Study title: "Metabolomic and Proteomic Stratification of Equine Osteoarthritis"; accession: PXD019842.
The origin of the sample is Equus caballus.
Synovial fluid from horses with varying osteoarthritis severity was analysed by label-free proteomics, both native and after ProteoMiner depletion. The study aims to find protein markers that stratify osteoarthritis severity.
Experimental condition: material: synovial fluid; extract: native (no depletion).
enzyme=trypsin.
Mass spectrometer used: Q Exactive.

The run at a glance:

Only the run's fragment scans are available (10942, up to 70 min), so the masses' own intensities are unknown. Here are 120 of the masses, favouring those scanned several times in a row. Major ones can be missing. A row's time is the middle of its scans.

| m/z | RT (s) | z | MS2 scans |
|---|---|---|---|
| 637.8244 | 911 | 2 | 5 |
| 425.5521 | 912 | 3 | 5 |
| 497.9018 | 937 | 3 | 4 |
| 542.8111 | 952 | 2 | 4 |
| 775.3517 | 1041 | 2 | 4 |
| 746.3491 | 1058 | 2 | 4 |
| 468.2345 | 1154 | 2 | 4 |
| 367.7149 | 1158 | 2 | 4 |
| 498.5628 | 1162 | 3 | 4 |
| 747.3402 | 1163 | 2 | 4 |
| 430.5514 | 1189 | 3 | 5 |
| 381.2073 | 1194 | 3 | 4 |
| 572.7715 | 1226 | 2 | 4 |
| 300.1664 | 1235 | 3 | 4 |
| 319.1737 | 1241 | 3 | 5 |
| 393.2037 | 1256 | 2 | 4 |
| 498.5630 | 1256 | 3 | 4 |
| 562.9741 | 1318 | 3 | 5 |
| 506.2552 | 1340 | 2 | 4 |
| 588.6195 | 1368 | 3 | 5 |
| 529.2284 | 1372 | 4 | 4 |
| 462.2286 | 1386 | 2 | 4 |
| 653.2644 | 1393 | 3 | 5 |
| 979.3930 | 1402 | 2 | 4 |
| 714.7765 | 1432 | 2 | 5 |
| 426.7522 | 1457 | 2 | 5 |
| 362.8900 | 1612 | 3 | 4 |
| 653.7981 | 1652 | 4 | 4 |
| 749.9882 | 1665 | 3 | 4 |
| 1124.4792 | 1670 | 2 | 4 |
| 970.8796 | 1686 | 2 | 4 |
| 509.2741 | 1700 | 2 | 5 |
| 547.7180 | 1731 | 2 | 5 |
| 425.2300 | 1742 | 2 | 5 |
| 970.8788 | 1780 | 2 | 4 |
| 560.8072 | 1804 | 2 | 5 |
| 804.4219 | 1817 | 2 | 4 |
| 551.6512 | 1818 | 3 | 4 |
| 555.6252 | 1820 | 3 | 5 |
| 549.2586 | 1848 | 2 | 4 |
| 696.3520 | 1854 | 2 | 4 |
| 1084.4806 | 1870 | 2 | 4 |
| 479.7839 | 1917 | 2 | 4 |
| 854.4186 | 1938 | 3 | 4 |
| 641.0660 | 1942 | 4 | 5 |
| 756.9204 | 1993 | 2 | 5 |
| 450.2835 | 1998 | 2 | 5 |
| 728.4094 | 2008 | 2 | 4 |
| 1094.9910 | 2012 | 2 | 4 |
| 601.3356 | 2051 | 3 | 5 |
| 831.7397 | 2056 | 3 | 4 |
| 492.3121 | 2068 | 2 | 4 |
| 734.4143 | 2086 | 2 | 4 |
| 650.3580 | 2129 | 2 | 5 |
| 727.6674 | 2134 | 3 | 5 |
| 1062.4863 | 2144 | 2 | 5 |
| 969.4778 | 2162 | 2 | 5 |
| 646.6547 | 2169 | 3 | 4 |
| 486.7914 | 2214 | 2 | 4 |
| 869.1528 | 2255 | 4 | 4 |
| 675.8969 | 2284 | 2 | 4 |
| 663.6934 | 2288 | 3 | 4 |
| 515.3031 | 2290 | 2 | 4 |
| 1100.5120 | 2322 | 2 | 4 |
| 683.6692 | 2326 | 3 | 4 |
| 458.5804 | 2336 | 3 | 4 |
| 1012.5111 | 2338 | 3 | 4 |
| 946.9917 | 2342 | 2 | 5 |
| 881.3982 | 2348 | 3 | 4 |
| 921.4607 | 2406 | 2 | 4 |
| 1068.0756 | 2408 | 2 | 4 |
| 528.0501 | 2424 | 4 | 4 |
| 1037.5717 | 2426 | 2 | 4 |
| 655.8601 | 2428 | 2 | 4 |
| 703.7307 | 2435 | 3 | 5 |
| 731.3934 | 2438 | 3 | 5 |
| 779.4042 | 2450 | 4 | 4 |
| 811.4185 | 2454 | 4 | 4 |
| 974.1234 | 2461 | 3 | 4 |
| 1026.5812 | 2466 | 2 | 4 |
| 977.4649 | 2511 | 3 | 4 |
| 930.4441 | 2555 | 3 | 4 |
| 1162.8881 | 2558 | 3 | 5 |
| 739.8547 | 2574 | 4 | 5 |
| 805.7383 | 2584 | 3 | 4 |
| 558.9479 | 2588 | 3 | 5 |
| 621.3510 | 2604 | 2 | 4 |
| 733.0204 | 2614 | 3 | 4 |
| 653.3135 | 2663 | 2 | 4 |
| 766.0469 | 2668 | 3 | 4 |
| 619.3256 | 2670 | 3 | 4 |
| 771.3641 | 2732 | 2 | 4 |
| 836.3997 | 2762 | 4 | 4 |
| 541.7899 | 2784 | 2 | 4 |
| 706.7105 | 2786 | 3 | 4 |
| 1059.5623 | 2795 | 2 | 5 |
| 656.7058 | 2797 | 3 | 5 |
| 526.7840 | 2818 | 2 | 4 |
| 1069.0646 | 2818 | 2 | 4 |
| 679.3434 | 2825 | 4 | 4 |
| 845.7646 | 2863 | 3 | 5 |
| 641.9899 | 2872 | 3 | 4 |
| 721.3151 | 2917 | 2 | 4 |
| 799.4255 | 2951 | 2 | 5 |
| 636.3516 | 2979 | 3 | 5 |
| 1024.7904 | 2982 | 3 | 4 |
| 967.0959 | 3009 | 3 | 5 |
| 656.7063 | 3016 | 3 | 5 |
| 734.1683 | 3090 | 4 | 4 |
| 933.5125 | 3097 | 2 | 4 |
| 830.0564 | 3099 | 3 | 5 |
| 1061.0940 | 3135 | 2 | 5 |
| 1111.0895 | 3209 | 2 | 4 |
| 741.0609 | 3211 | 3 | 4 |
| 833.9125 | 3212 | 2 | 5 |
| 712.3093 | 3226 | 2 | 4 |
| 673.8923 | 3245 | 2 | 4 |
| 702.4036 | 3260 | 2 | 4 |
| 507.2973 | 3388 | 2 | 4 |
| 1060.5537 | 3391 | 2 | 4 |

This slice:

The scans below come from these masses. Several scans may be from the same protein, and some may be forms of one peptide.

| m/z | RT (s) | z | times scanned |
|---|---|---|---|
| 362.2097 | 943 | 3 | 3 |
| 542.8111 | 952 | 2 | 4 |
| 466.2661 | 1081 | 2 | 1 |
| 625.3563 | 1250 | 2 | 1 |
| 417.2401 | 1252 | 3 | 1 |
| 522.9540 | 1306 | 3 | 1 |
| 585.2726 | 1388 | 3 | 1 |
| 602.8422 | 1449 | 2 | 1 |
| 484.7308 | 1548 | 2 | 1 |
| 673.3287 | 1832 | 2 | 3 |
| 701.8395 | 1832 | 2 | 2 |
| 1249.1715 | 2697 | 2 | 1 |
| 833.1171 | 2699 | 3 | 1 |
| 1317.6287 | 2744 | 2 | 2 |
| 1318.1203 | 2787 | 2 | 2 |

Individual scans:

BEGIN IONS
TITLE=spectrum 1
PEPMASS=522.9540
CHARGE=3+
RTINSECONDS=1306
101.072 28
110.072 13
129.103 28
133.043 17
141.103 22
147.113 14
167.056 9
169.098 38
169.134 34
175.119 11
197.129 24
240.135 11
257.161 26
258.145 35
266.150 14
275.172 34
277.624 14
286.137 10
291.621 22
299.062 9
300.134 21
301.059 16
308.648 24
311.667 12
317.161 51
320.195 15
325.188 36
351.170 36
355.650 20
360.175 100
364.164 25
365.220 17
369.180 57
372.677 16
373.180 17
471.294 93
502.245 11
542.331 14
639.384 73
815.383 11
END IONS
Fragment ions: 147.113 (y1), 275.172 (y2), 471.294 (y4), 542.331 (y5), 639.384 (y6), 320.195 (y6^2+), 502.245 (b4), 308.648 (b5^2+), 372.677 (b6^2+), 815.383 (b7), 129.103 (y1-H2O), 257.161 (y2-H2O), 258.145 (y2-NH3), 300.134 (b5-NH3^2+), 364.164 (b6-NH3^2+), 133.043 (a1), 266.150 (internal PAP), 325.188 (internal PVQ), 365.220 (internal PAPV), 101.072 (imm(Q))
Match: C[+57.0215]KVNNQALPAPVQK [99%]
Source protein: a variant or close relative of Immunoglobulin heavy constant mu (IGHM, A0A5F5PLA4)

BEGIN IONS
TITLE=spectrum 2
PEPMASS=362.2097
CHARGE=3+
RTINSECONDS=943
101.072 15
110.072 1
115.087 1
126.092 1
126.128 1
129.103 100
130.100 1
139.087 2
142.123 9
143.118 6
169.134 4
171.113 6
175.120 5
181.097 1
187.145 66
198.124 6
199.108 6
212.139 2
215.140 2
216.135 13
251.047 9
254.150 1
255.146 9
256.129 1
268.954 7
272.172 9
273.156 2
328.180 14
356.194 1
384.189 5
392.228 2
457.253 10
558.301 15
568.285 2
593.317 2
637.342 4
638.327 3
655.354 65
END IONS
Fragment ions: 175.120 (y1), 272.172 (y2), 457.253 (y4), 558.301 (y5), 655.354 (y6), 328.180 (y6^2+), 392.228 (y7^2+), 215.140 (b2), 255.146 (y2-NH3), 637.342 (y6-H2O), 638.327 (y6-NH3), 187.145 (a2), 171.113 (internal PT-CO), 181.097 (internal PT-H2O), 198.124 (internal SK-H2O), 199.108 (internal PT), 216.135 (internal SK), 256.129 (internal PTG), 384.189 (internal PTGQ), 101.072 (imm(Q))
Match: TISKPTGQPR [99%]
Source protein: Immunoglobulin heavy constant mu (IGHM, A0A5F5PLA4)

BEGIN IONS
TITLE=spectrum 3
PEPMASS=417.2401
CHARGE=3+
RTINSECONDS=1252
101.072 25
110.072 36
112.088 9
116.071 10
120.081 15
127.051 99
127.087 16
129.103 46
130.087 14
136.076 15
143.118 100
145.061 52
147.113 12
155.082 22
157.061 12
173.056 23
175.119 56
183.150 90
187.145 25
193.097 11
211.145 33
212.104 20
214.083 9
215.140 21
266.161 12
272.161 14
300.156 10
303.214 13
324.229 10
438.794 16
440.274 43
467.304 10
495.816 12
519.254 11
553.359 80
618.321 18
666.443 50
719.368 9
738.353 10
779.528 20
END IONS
Fragment ions: 175.119 (y1), 303.214 (y2), 440.274 (y3), 553.359 (y4), 666.443 (y5), 779.528 (y6), 438.794 (y7^2+), 467.304 (y8^2+), 495.816 (y9^2+), 173.056 (b2), 145.061 (a2), 212.104 (internal GGP), 324.229 (internal PLI), 110.072 (imm(H)), 112.088 (imm(R-NH3))
Match: GDSGGPLIIHKR [99%]
Source protein: Complement factor B (CFB, A0A3Q2IDD2)

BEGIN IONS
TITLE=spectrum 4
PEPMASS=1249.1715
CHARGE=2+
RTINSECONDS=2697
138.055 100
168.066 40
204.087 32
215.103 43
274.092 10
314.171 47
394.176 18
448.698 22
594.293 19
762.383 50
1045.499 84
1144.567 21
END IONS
Fragment ions: 394.176 (y3), 594.293 (y5), 762.383 (y7), 1045.499 (y10), 1144.567 (y11), 215.103 (b2), 314.171 (b3)
Match: DVVLTQTPLSLSVVPGEPASISC[+57.0215]K [90%]
Source protein: Ig-like domain-containing protein (A0A3Q2HG43)

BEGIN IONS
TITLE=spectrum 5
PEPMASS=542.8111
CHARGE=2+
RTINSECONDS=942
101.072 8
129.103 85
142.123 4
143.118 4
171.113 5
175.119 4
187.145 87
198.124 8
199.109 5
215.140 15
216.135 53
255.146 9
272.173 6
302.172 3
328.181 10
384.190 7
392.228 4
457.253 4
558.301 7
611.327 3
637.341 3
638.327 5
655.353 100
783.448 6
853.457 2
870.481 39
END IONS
The same neutral mass as scan 2, at another charge and at about the same time. Recurring here: that scan's b2, y1, y2, y4, y5, y6, y6^2+ and y7^2+.
Fragment ions: 175.119 (y1), 272.173 (y2), 457.253 (y4), 558.301 (y5), 655.353 (y6), 328.181 (y6^2+), 783.448 (y7), 392.228 (y7^2+), 870.481 (y8), 215.140 (b2), 302.172 (b3), 255.146 (y2-NH3), 637.341 (y6-H2O), 638.327 (y6-NH3), 853.457 (y8-NH3), 187.145 (a2), 171.113 (internal PT-CO), 198.124 (internal SK-H2O), 199.109 (internal PT), 216.135 (internal SK), 384.190 (internal PTGQ), 101.072 (imm(Q))
Match: TISKPTGQPR [99%]
Source protein: Immunoglobulin heavy constant mu (IGHM, A0A5F5PLA4)

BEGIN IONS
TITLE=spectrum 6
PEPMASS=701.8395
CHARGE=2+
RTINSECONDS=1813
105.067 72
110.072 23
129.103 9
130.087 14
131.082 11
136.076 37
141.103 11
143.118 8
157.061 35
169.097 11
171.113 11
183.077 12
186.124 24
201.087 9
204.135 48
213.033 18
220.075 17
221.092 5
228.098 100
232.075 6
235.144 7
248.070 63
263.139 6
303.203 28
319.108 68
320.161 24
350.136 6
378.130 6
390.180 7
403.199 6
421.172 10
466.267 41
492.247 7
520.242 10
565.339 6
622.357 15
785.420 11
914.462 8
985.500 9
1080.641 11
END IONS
Fragment ions: no assignments
Match: no confident match

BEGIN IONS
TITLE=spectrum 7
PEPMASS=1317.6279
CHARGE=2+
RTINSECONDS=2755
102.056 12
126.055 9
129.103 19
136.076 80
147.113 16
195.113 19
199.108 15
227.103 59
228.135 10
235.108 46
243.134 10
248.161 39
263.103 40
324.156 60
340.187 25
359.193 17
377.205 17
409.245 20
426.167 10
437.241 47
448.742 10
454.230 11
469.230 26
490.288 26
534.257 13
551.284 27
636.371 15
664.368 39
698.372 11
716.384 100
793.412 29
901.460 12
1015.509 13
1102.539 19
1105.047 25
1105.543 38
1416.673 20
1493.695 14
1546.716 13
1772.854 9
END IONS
Fragment ions: 147.113 (y1), 248.161 (y2), 377.205 (y3), 490.288 (y4), 716.384 (y6), 901.460 (y8), 1015.509 (y9), 1102.539 (y10), 1416.673 (y12), 1772.854 (y15), 1105.047 (y19^2+), 263.103 (b2), 426.167 (b3), 129.103 (y1-H2O), 359.193 (y3-H2O), 698.372 (y6-H2O), 235.108 (a2), 195.113 (internal PP), 199.108 (internal PE-CO), 227.103 (internal PE), 228.135 (internal IN), 243.134 (internal EI), 324.156 (internal PPE), 340.187 (internal PEI), 437.241 (internal PPEI), 454.230 (internal PEIN), 469.230 (internal PELE), 551.284 (internal PPEIN), 664.368 (internal PPEINI), 102.056 (imm(E)), 136.076 (imm(Y)), 1105.543 (y19^2+ isotope)
Match: DFYPPEINIEWQSNGQPELETK [99%]
Source protein: Immunoglobulin heavy constant mu (IGHM, A0A3Q2I9S7)

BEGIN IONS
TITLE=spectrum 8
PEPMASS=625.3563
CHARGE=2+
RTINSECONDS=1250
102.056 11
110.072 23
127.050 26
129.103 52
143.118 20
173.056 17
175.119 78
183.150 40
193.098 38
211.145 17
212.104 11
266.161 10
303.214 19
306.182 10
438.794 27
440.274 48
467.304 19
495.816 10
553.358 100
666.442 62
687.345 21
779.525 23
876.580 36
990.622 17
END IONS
Same neutral mass as scan 3, in a different charge state and at about the same time. Recurring here: scan 3's y2, y3, y4, y5, y6, y7^2+, y8^2+ and y9^2+.
Fragment ions: 175.119 (y1), 303.214 (y2), 440.274 (y3), 553.358 (y4), 666.442 (y5), 779.525 (y6), 876.580 (y7), 438.794 (y7^2+), 467.304 (y8^2+), 990.622 (y9), 495.816 (y9^2+), 173.056 (b2), 183.150 (internal PL-CO), 211.145 (internal PL), 212.104 (internal GGP), 266.161 (internal HK), 110.072 (imm(H))
Match: GDSGGPLIIHKR [99%]
Source protein: Complement factor B (CFB, A0A3Q2IDD2)

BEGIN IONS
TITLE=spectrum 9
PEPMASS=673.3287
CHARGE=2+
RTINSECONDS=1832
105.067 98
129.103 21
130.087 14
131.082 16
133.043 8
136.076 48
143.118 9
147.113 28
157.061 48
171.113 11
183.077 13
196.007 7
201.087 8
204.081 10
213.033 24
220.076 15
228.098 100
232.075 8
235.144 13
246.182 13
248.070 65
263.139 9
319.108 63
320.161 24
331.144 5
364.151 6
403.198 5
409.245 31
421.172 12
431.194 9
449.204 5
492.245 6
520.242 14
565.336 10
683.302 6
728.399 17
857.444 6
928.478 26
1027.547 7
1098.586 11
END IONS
Fragment ions: 147.113 (y1), 246.182 (y2), 409.245 (y3), 565.336 (y5), 728.399 (y6), 857.444 (y7), 928.478 (y8), 1027.547 (y9), 1098.586 (y10), 248.070 (b2), 319.108 (b3), 129.103 (y1-H2O), 130.087 (y1-NH3), 220.076 (a2), 143.118 (internal AV-CO), 171.113 (internal AV), 183.077 (internal AE-H2O), 201.087 (internal AE), 204.081 (internal C[+57.0215]A-CO), 232.075 (internal C[+57.0215]A), 235.144 (internal VY-CO), 263.139 (internal VY), 320.161 (internal YGV), 331.144 (internal C[+57.0215]AV), 364.151 (internal AEY), 421.172 (internal AEYG), 449.204 (internal EYGV), 133.043 (imm(C(cam))), 136.076 (imm(Y))
Match: SC[+57.0215]AVAEYGVYVK [99%]
Source protein: Haptoglobin (LOC100067869, F6XWM5)

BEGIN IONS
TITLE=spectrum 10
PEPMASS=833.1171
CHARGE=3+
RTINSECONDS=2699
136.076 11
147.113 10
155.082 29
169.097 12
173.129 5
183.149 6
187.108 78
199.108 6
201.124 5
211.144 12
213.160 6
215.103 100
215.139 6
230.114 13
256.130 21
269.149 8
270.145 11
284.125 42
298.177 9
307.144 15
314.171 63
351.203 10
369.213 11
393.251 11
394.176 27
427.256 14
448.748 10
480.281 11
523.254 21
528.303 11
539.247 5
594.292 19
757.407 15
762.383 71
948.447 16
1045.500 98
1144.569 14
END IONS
The same neutral mass as scan 4, at another charge and at about the same time. The peaks in common include that scan's b2, b3, y3, y5, y7, y10 and y11.
Fragment ions: 147.113 (y1), 307.144 (y2), 394.176 (y3), 594.292 (y5), 762.383 (y7), 948.447 (y9), 1045.500 (y10), 523.254 (y10^2+), 1144.569 (y11), 215.103 (b2), 314.171 (b3), 427.256 (b4), 528.303 (b5), 757.407 (b7), 187.108 (a2), 155.082 (internal PG), 169.097 (internal PA), 173.129 (internal LS-CO), 183.149 (internal PL-CO), 199.108 (internal TP), 201.124 (internal LS), 211.144 (internal PL), 213.160 (internal VL), 215.139 (internal LT), 230.114 (internal TQ), 256.130 (internal PAS), 284.125 (internal PGE), 298.177 (internal PLS), 369.213 (internal PASI), 539.247 (internal PGEPAS)
Match: DVVLTQTPLSLSVVPGEPASISC[+57.0215]K [99%]
Source protein: Ig-like domain-containing protein (A0A3Q2HG43)

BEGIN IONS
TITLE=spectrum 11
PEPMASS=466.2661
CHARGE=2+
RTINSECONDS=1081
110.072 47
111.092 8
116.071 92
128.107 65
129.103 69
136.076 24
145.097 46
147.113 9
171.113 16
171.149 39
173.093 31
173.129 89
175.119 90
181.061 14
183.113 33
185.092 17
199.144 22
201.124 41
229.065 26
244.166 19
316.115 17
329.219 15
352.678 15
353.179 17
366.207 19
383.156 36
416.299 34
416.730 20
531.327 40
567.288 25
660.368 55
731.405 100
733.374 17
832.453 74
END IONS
Fragment ions: 175.119 (y1), 416.299 (y3), 531.327 (y4), 660.368 (y5), 731.405 (y6), 366.207 (y6^2+), 832.453 (y7), 416.730 (y7^2+), 201.124 (b2), 183.113 (b2-H2O), 173.129 (a2), 244.166 (a3), 145.097 (internal TA-CO), 173.093 (internal TA), 316.115 (internal AED)
Match: VTAEDLKR [99%]
Source protein: Interleukin-1 receptor accessory protein (IL1RAP, F7AWQ9)

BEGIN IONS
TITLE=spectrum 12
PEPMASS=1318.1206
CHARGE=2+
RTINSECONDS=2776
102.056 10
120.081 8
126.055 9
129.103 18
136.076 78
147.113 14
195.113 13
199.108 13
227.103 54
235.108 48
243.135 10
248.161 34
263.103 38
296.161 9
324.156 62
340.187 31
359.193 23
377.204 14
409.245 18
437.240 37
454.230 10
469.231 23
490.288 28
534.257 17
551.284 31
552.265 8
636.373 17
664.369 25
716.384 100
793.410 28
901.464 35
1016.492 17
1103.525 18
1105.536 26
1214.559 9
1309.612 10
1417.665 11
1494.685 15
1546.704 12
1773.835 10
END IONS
Against scan 7, this peptide measures about 0.99 Da heavier. The peaks in common include scan 7's b2, y1, y2, y3, y4, y6 and y8. Moved by the same mass, divided by the ion's charge: that scan's y9 to 1016.492, y10 to 1103.525, y12 to 1417.665, y15 to 1773.835, y19^2+ to 1105.536.
Fragment ions: 147.113 (y1), 248.161 (y2), 377.204 (y3), 490.288 (y4), 716.384 (y6), 901.464 (y8), 1016.492 (y9), 1103.525 (y10), 1417.665 (y12), 1546.704 (y13), 1773.835 (y15), 1105.536 (y19^2+), 263.103 (b2), 129.103 (y1-H2O), 359.193 (y3-H2O), 1214.559 (y11-NH3), 235.108 (a2), 1309.612 (p-NH3^2+), 195.113 (internal PP), 199.108 (internal PE-CO), 227.103 (internal PE), 243.135 (internal EI), 324.156 (internal PPE), 340.187 (internal PEI), 437.240 (internal PPEI), 454.230 (internal PEIN), 469.231 (internal PELE), 551.284 (internal PPEIN), 664.369 (internal PPEINI), 102.056 (imm(E)), 120.081 (imm(F)), 136.076 (imm(Y))
Match: DFYPPEINIEWQSN[+0.9840]GQPELETK [99%]
Source protein: Immunoglobulin heavy constant mu (IGHM, A0A3Q2I9S7)

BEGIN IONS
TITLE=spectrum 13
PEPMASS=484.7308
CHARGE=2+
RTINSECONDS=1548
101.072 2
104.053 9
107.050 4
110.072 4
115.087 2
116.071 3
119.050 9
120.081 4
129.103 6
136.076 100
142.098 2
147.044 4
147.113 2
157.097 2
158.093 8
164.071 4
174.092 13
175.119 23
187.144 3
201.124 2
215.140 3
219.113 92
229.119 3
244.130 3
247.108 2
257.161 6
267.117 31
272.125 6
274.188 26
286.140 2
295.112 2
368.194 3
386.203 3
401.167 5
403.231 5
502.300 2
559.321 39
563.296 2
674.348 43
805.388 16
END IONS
Fragment ions: 175.119 (y1), 274.188 (y2), 403.231 (y3), 502.300 (y4), 559.321 (y5), 674.348 (y6), 805.388 (y7), 295.112 (b2), 158.093 (y1-NH3), 257.161 (y2-NH3), 386.203 (y3-NH3), 267.117 (a2), 129.103 (internal GV-CO), 157.097 (internal GV), 201.124 (internal VE-CO), 229.119 (internal VE), 272.125 (internal DGV), 286.140 (internal GVE), 401.167 (internal DGVE), 104.053 (imm(M)), 136.076 (imm(Y))
Match: YMDGVEVR [99%]
Source protein: Immunoglobulin heavy constant mu (IGHM, A0A3Q2I9S7)

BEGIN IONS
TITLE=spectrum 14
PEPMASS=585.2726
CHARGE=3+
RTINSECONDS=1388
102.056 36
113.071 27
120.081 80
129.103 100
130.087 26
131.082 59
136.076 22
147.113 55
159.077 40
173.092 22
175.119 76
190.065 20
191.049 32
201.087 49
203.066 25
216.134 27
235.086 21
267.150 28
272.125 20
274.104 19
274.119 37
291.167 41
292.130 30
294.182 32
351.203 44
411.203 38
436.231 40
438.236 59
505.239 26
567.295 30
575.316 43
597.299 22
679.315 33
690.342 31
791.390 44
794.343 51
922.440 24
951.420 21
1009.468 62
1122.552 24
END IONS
Fragment ions: 175.119 (y1), 436.231 (y3), 679.315 (y5), 794.343 (y6), 922.440 (y7), 1009.468 (y8), 505.239 (y8^2+), 1122.552 (y9), 597.299 (y10^2+), 159.077 (b2), 131.082 (a2), 272.125 (internal AEA), 274.104 (internal SDA), 102.056 (imm(E)), 120.081 (imm(F))
Match: ASSDAEALSKDQDFNR [99%]
Source protein: Prothrombin (F2, F7BFJ1)

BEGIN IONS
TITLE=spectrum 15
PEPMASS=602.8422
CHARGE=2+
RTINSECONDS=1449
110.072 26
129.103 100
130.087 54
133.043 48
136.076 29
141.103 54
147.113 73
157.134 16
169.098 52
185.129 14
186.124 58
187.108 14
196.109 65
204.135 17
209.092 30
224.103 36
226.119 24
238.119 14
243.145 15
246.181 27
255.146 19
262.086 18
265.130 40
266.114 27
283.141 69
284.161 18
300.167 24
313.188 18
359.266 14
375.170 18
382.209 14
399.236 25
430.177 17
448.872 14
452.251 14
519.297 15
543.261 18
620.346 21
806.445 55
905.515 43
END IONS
Fragment ions: 147.113 (y1), 246.181 (y2), 359.266 (y3), 519.297 (y4), 620.346 (y5), 806.445 (y7), 905.515 (y8), 300.167 (b2), 399.236 (b3), 129.103 (y1-H2O), 130.087 (y1-NH3), 283.141 (b2-NH3), 382.209 (b3-NH3), 375.170 (internal TC[+57.0215]L), 133.043 (imm(C(cam)))
Match: [+57.0215]-NKVSVTC[+57.0215]LVK [55%]; or NK[+57.0215]VSVTC[+57.0215]LVK [20%]
The site of the modification is ambiguous.
Source protein: Immunoglobulin heavy constant mu (IGHM, A0A5F5PLA4), if the peptide is right

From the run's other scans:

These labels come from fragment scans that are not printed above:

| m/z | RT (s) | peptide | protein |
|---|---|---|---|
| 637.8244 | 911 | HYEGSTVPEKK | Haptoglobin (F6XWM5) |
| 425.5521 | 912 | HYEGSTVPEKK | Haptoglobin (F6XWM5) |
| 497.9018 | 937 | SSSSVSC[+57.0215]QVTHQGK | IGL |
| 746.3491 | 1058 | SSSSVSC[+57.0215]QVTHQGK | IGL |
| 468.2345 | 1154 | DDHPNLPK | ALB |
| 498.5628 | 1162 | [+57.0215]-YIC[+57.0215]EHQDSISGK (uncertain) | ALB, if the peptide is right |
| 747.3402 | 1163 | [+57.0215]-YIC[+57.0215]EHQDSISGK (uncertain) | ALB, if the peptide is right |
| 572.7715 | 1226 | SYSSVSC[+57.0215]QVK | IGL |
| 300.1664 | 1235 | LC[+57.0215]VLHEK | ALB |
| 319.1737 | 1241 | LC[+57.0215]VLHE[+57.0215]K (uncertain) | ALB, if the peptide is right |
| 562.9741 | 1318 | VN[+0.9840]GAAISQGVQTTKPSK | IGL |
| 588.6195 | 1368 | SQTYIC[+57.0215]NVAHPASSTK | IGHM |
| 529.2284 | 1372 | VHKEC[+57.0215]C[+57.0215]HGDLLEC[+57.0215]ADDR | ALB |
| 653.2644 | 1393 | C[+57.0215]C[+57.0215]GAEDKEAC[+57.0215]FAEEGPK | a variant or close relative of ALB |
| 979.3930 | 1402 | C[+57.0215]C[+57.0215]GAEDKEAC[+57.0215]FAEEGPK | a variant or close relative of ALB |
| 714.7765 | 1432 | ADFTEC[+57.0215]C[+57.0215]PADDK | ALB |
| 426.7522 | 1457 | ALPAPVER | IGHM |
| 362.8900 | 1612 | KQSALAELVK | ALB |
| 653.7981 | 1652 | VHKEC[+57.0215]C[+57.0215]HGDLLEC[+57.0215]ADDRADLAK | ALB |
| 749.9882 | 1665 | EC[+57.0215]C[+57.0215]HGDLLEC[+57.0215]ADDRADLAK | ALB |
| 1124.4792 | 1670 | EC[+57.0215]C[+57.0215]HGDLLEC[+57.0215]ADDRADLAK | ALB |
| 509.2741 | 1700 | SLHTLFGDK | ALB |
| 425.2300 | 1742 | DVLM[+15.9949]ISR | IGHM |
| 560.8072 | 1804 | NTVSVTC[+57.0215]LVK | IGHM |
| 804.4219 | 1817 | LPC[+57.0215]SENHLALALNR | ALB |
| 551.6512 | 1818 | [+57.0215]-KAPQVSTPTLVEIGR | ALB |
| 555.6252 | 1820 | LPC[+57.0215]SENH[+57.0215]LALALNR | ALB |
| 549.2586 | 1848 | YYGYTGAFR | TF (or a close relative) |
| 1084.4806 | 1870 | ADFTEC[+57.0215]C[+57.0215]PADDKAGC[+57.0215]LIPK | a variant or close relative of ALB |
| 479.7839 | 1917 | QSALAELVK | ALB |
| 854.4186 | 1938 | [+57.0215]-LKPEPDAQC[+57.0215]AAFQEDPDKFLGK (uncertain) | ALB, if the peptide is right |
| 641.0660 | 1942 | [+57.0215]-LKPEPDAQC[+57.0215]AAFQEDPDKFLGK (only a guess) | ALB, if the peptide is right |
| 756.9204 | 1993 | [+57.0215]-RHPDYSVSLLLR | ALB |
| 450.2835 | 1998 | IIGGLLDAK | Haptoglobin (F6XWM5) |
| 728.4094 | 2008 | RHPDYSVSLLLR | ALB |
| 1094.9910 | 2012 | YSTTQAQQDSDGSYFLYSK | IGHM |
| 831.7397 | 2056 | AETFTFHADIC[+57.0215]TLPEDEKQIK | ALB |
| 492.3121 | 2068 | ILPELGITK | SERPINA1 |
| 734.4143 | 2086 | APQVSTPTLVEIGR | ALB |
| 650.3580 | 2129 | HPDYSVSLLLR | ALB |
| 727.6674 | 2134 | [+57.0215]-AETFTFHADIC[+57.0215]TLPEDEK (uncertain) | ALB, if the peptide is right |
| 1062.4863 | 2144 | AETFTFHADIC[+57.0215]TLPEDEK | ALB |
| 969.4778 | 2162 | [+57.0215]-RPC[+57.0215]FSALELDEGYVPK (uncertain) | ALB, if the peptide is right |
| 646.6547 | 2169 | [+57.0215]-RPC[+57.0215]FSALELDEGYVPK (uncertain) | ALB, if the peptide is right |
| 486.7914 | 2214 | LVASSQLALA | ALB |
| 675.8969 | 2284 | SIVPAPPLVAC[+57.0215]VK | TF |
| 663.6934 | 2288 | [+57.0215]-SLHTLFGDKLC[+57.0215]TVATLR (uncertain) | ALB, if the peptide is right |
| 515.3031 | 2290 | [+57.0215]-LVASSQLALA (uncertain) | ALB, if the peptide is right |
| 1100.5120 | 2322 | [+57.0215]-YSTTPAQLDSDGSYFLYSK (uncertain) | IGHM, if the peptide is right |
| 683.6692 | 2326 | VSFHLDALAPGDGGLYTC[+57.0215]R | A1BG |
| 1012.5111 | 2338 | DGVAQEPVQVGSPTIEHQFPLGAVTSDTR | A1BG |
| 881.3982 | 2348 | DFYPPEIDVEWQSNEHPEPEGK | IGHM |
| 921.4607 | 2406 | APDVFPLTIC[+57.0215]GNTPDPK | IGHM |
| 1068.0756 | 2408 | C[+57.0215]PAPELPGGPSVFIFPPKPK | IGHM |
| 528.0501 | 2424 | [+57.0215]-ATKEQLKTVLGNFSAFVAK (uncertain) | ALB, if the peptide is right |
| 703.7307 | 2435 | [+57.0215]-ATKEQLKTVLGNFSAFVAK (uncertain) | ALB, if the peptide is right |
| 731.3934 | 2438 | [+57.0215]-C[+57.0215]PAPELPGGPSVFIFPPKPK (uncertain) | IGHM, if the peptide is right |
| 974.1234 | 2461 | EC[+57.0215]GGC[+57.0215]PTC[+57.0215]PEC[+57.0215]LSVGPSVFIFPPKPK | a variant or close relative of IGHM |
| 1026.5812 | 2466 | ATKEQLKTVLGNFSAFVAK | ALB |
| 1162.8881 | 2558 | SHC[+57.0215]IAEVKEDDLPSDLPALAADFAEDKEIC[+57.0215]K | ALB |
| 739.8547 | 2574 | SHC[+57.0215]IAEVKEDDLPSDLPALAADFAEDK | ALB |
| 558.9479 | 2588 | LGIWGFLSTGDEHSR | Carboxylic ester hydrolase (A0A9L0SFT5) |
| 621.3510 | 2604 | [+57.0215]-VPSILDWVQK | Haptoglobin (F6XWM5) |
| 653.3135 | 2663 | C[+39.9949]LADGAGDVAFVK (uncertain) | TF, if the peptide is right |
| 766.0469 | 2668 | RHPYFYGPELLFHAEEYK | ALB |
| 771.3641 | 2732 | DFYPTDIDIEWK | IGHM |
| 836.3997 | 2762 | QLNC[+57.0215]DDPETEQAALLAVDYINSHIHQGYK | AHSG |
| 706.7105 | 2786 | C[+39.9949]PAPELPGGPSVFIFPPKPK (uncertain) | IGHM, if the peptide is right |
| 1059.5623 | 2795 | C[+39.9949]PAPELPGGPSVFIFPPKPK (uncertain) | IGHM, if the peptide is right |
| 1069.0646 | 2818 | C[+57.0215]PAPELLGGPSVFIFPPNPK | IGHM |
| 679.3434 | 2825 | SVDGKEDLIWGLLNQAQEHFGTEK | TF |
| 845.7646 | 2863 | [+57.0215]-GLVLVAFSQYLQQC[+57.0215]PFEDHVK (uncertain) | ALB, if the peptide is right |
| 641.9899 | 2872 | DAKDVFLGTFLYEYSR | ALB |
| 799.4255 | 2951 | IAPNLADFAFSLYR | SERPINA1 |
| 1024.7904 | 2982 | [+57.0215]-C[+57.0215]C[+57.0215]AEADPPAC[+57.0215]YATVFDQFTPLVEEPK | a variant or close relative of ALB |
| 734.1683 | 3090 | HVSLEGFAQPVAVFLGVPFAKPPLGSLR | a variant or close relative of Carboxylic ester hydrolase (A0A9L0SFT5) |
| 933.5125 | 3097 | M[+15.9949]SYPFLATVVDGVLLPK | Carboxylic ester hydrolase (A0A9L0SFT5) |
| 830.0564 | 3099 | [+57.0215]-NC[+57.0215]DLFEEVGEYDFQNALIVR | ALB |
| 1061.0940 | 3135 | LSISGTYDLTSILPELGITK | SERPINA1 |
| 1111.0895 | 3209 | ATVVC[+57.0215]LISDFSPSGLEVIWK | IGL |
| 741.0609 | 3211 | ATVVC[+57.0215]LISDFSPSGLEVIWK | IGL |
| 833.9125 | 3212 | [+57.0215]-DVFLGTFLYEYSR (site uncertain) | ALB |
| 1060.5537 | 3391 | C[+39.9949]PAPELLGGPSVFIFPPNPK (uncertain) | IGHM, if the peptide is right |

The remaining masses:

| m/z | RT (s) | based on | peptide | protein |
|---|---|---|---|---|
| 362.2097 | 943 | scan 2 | TISKPTGQPR | IGHM |
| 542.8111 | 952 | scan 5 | TISKPTGQPR | IGHM |
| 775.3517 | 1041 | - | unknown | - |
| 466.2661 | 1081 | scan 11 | VTAEDLKR | IL1RAP |
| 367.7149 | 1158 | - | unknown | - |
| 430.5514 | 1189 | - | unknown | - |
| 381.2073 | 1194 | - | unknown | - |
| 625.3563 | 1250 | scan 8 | GDSGGPLIIHKR | CFB |
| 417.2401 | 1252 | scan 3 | GDSGGPLIIHKR | CFB |
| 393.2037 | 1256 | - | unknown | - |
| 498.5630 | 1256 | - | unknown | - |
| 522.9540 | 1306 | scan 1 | C[+57.0215]KVNNQALPAPVQK | a variant or close relative of IGHM |
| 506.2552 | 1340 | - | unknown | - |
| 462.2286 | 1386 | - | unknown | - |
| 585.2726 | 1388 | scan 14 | ASSDAEALSKDQDFNR | Prothrombin (F7BFJ1) |
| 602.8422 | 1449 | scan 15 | [+57.0215]-NKVSVTC[+57.0215]LVK (uncertain) | IGHM, if the peptide is right |
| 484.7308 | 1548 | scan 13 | YMDGVEVR | IGHM |
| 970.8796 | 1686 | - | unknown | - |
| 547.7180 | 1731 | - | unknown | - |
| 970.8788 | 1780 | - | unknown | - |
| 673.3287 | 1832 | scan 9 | SC[+57.0215]AVAEYGVYVK | Haptoglobin (F6XWM5) |
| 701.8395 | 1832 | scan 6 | unknown | - |
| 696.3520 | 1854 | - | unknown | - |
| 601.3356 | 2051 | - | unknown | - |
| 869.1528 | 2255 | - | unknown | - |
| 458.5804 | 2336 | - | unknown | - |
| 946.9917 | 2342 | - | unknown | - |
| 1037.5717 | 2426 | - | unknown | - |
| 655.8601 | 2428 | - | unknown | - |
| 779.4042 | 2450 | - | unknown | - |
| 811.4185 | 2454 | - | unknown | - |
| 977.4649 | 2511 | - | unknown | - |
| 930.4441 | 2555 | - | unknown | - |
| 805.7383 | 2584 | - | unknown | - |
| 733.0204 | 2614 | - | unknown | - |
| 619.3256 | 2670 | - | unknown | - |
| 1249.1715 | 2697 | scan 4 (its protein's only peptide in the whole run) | DVVLTQTPLSLSVVPGEPASISC[+57.0215]K | Ig-like domain-containing protein (A0A3Q2HG43) (rests on one peptide) |
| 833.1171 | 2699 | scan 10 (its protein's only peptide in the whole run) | DVVLTQTPLSLSVVPGEPASISC[+57.0215]K | Ig-like domain-containing protein (A0A3Q2HG43) (rests on one peptide) |
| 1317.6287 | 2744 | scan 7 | DFYPPEINIEWQSNGQPELETK | IGHM |
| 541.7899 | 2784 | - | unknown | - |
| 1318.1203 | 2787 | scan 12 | DFYPPEINIEWQSN[+0.9840]GQPELETK | IGHM |
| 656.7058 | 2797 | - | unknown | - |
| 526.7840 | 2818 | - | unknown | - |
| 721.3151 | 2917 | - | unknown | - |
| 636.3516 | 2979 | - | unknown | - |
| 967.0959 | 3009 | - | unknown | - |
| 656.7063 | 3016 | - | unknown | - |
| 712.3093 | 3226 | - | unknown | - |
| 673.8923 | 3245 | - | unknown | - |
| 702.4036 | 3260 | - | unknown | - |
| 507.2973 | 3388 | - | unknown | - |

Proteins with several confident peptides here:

- Scans 1, 2 and 5: 2 peptides of Immunoglobulin heavy constant mu (IGHM, A0A5F5PLA4) or of its close relatives. Scan 15 may belong here too.
- Scans 7, 12 and 13: 2 peptides of Immunoglobulin heavy constant mu (IGHM, A0A3Q2I9S7). These scans cover residues 194-201 and 287-308 of its 453 residues.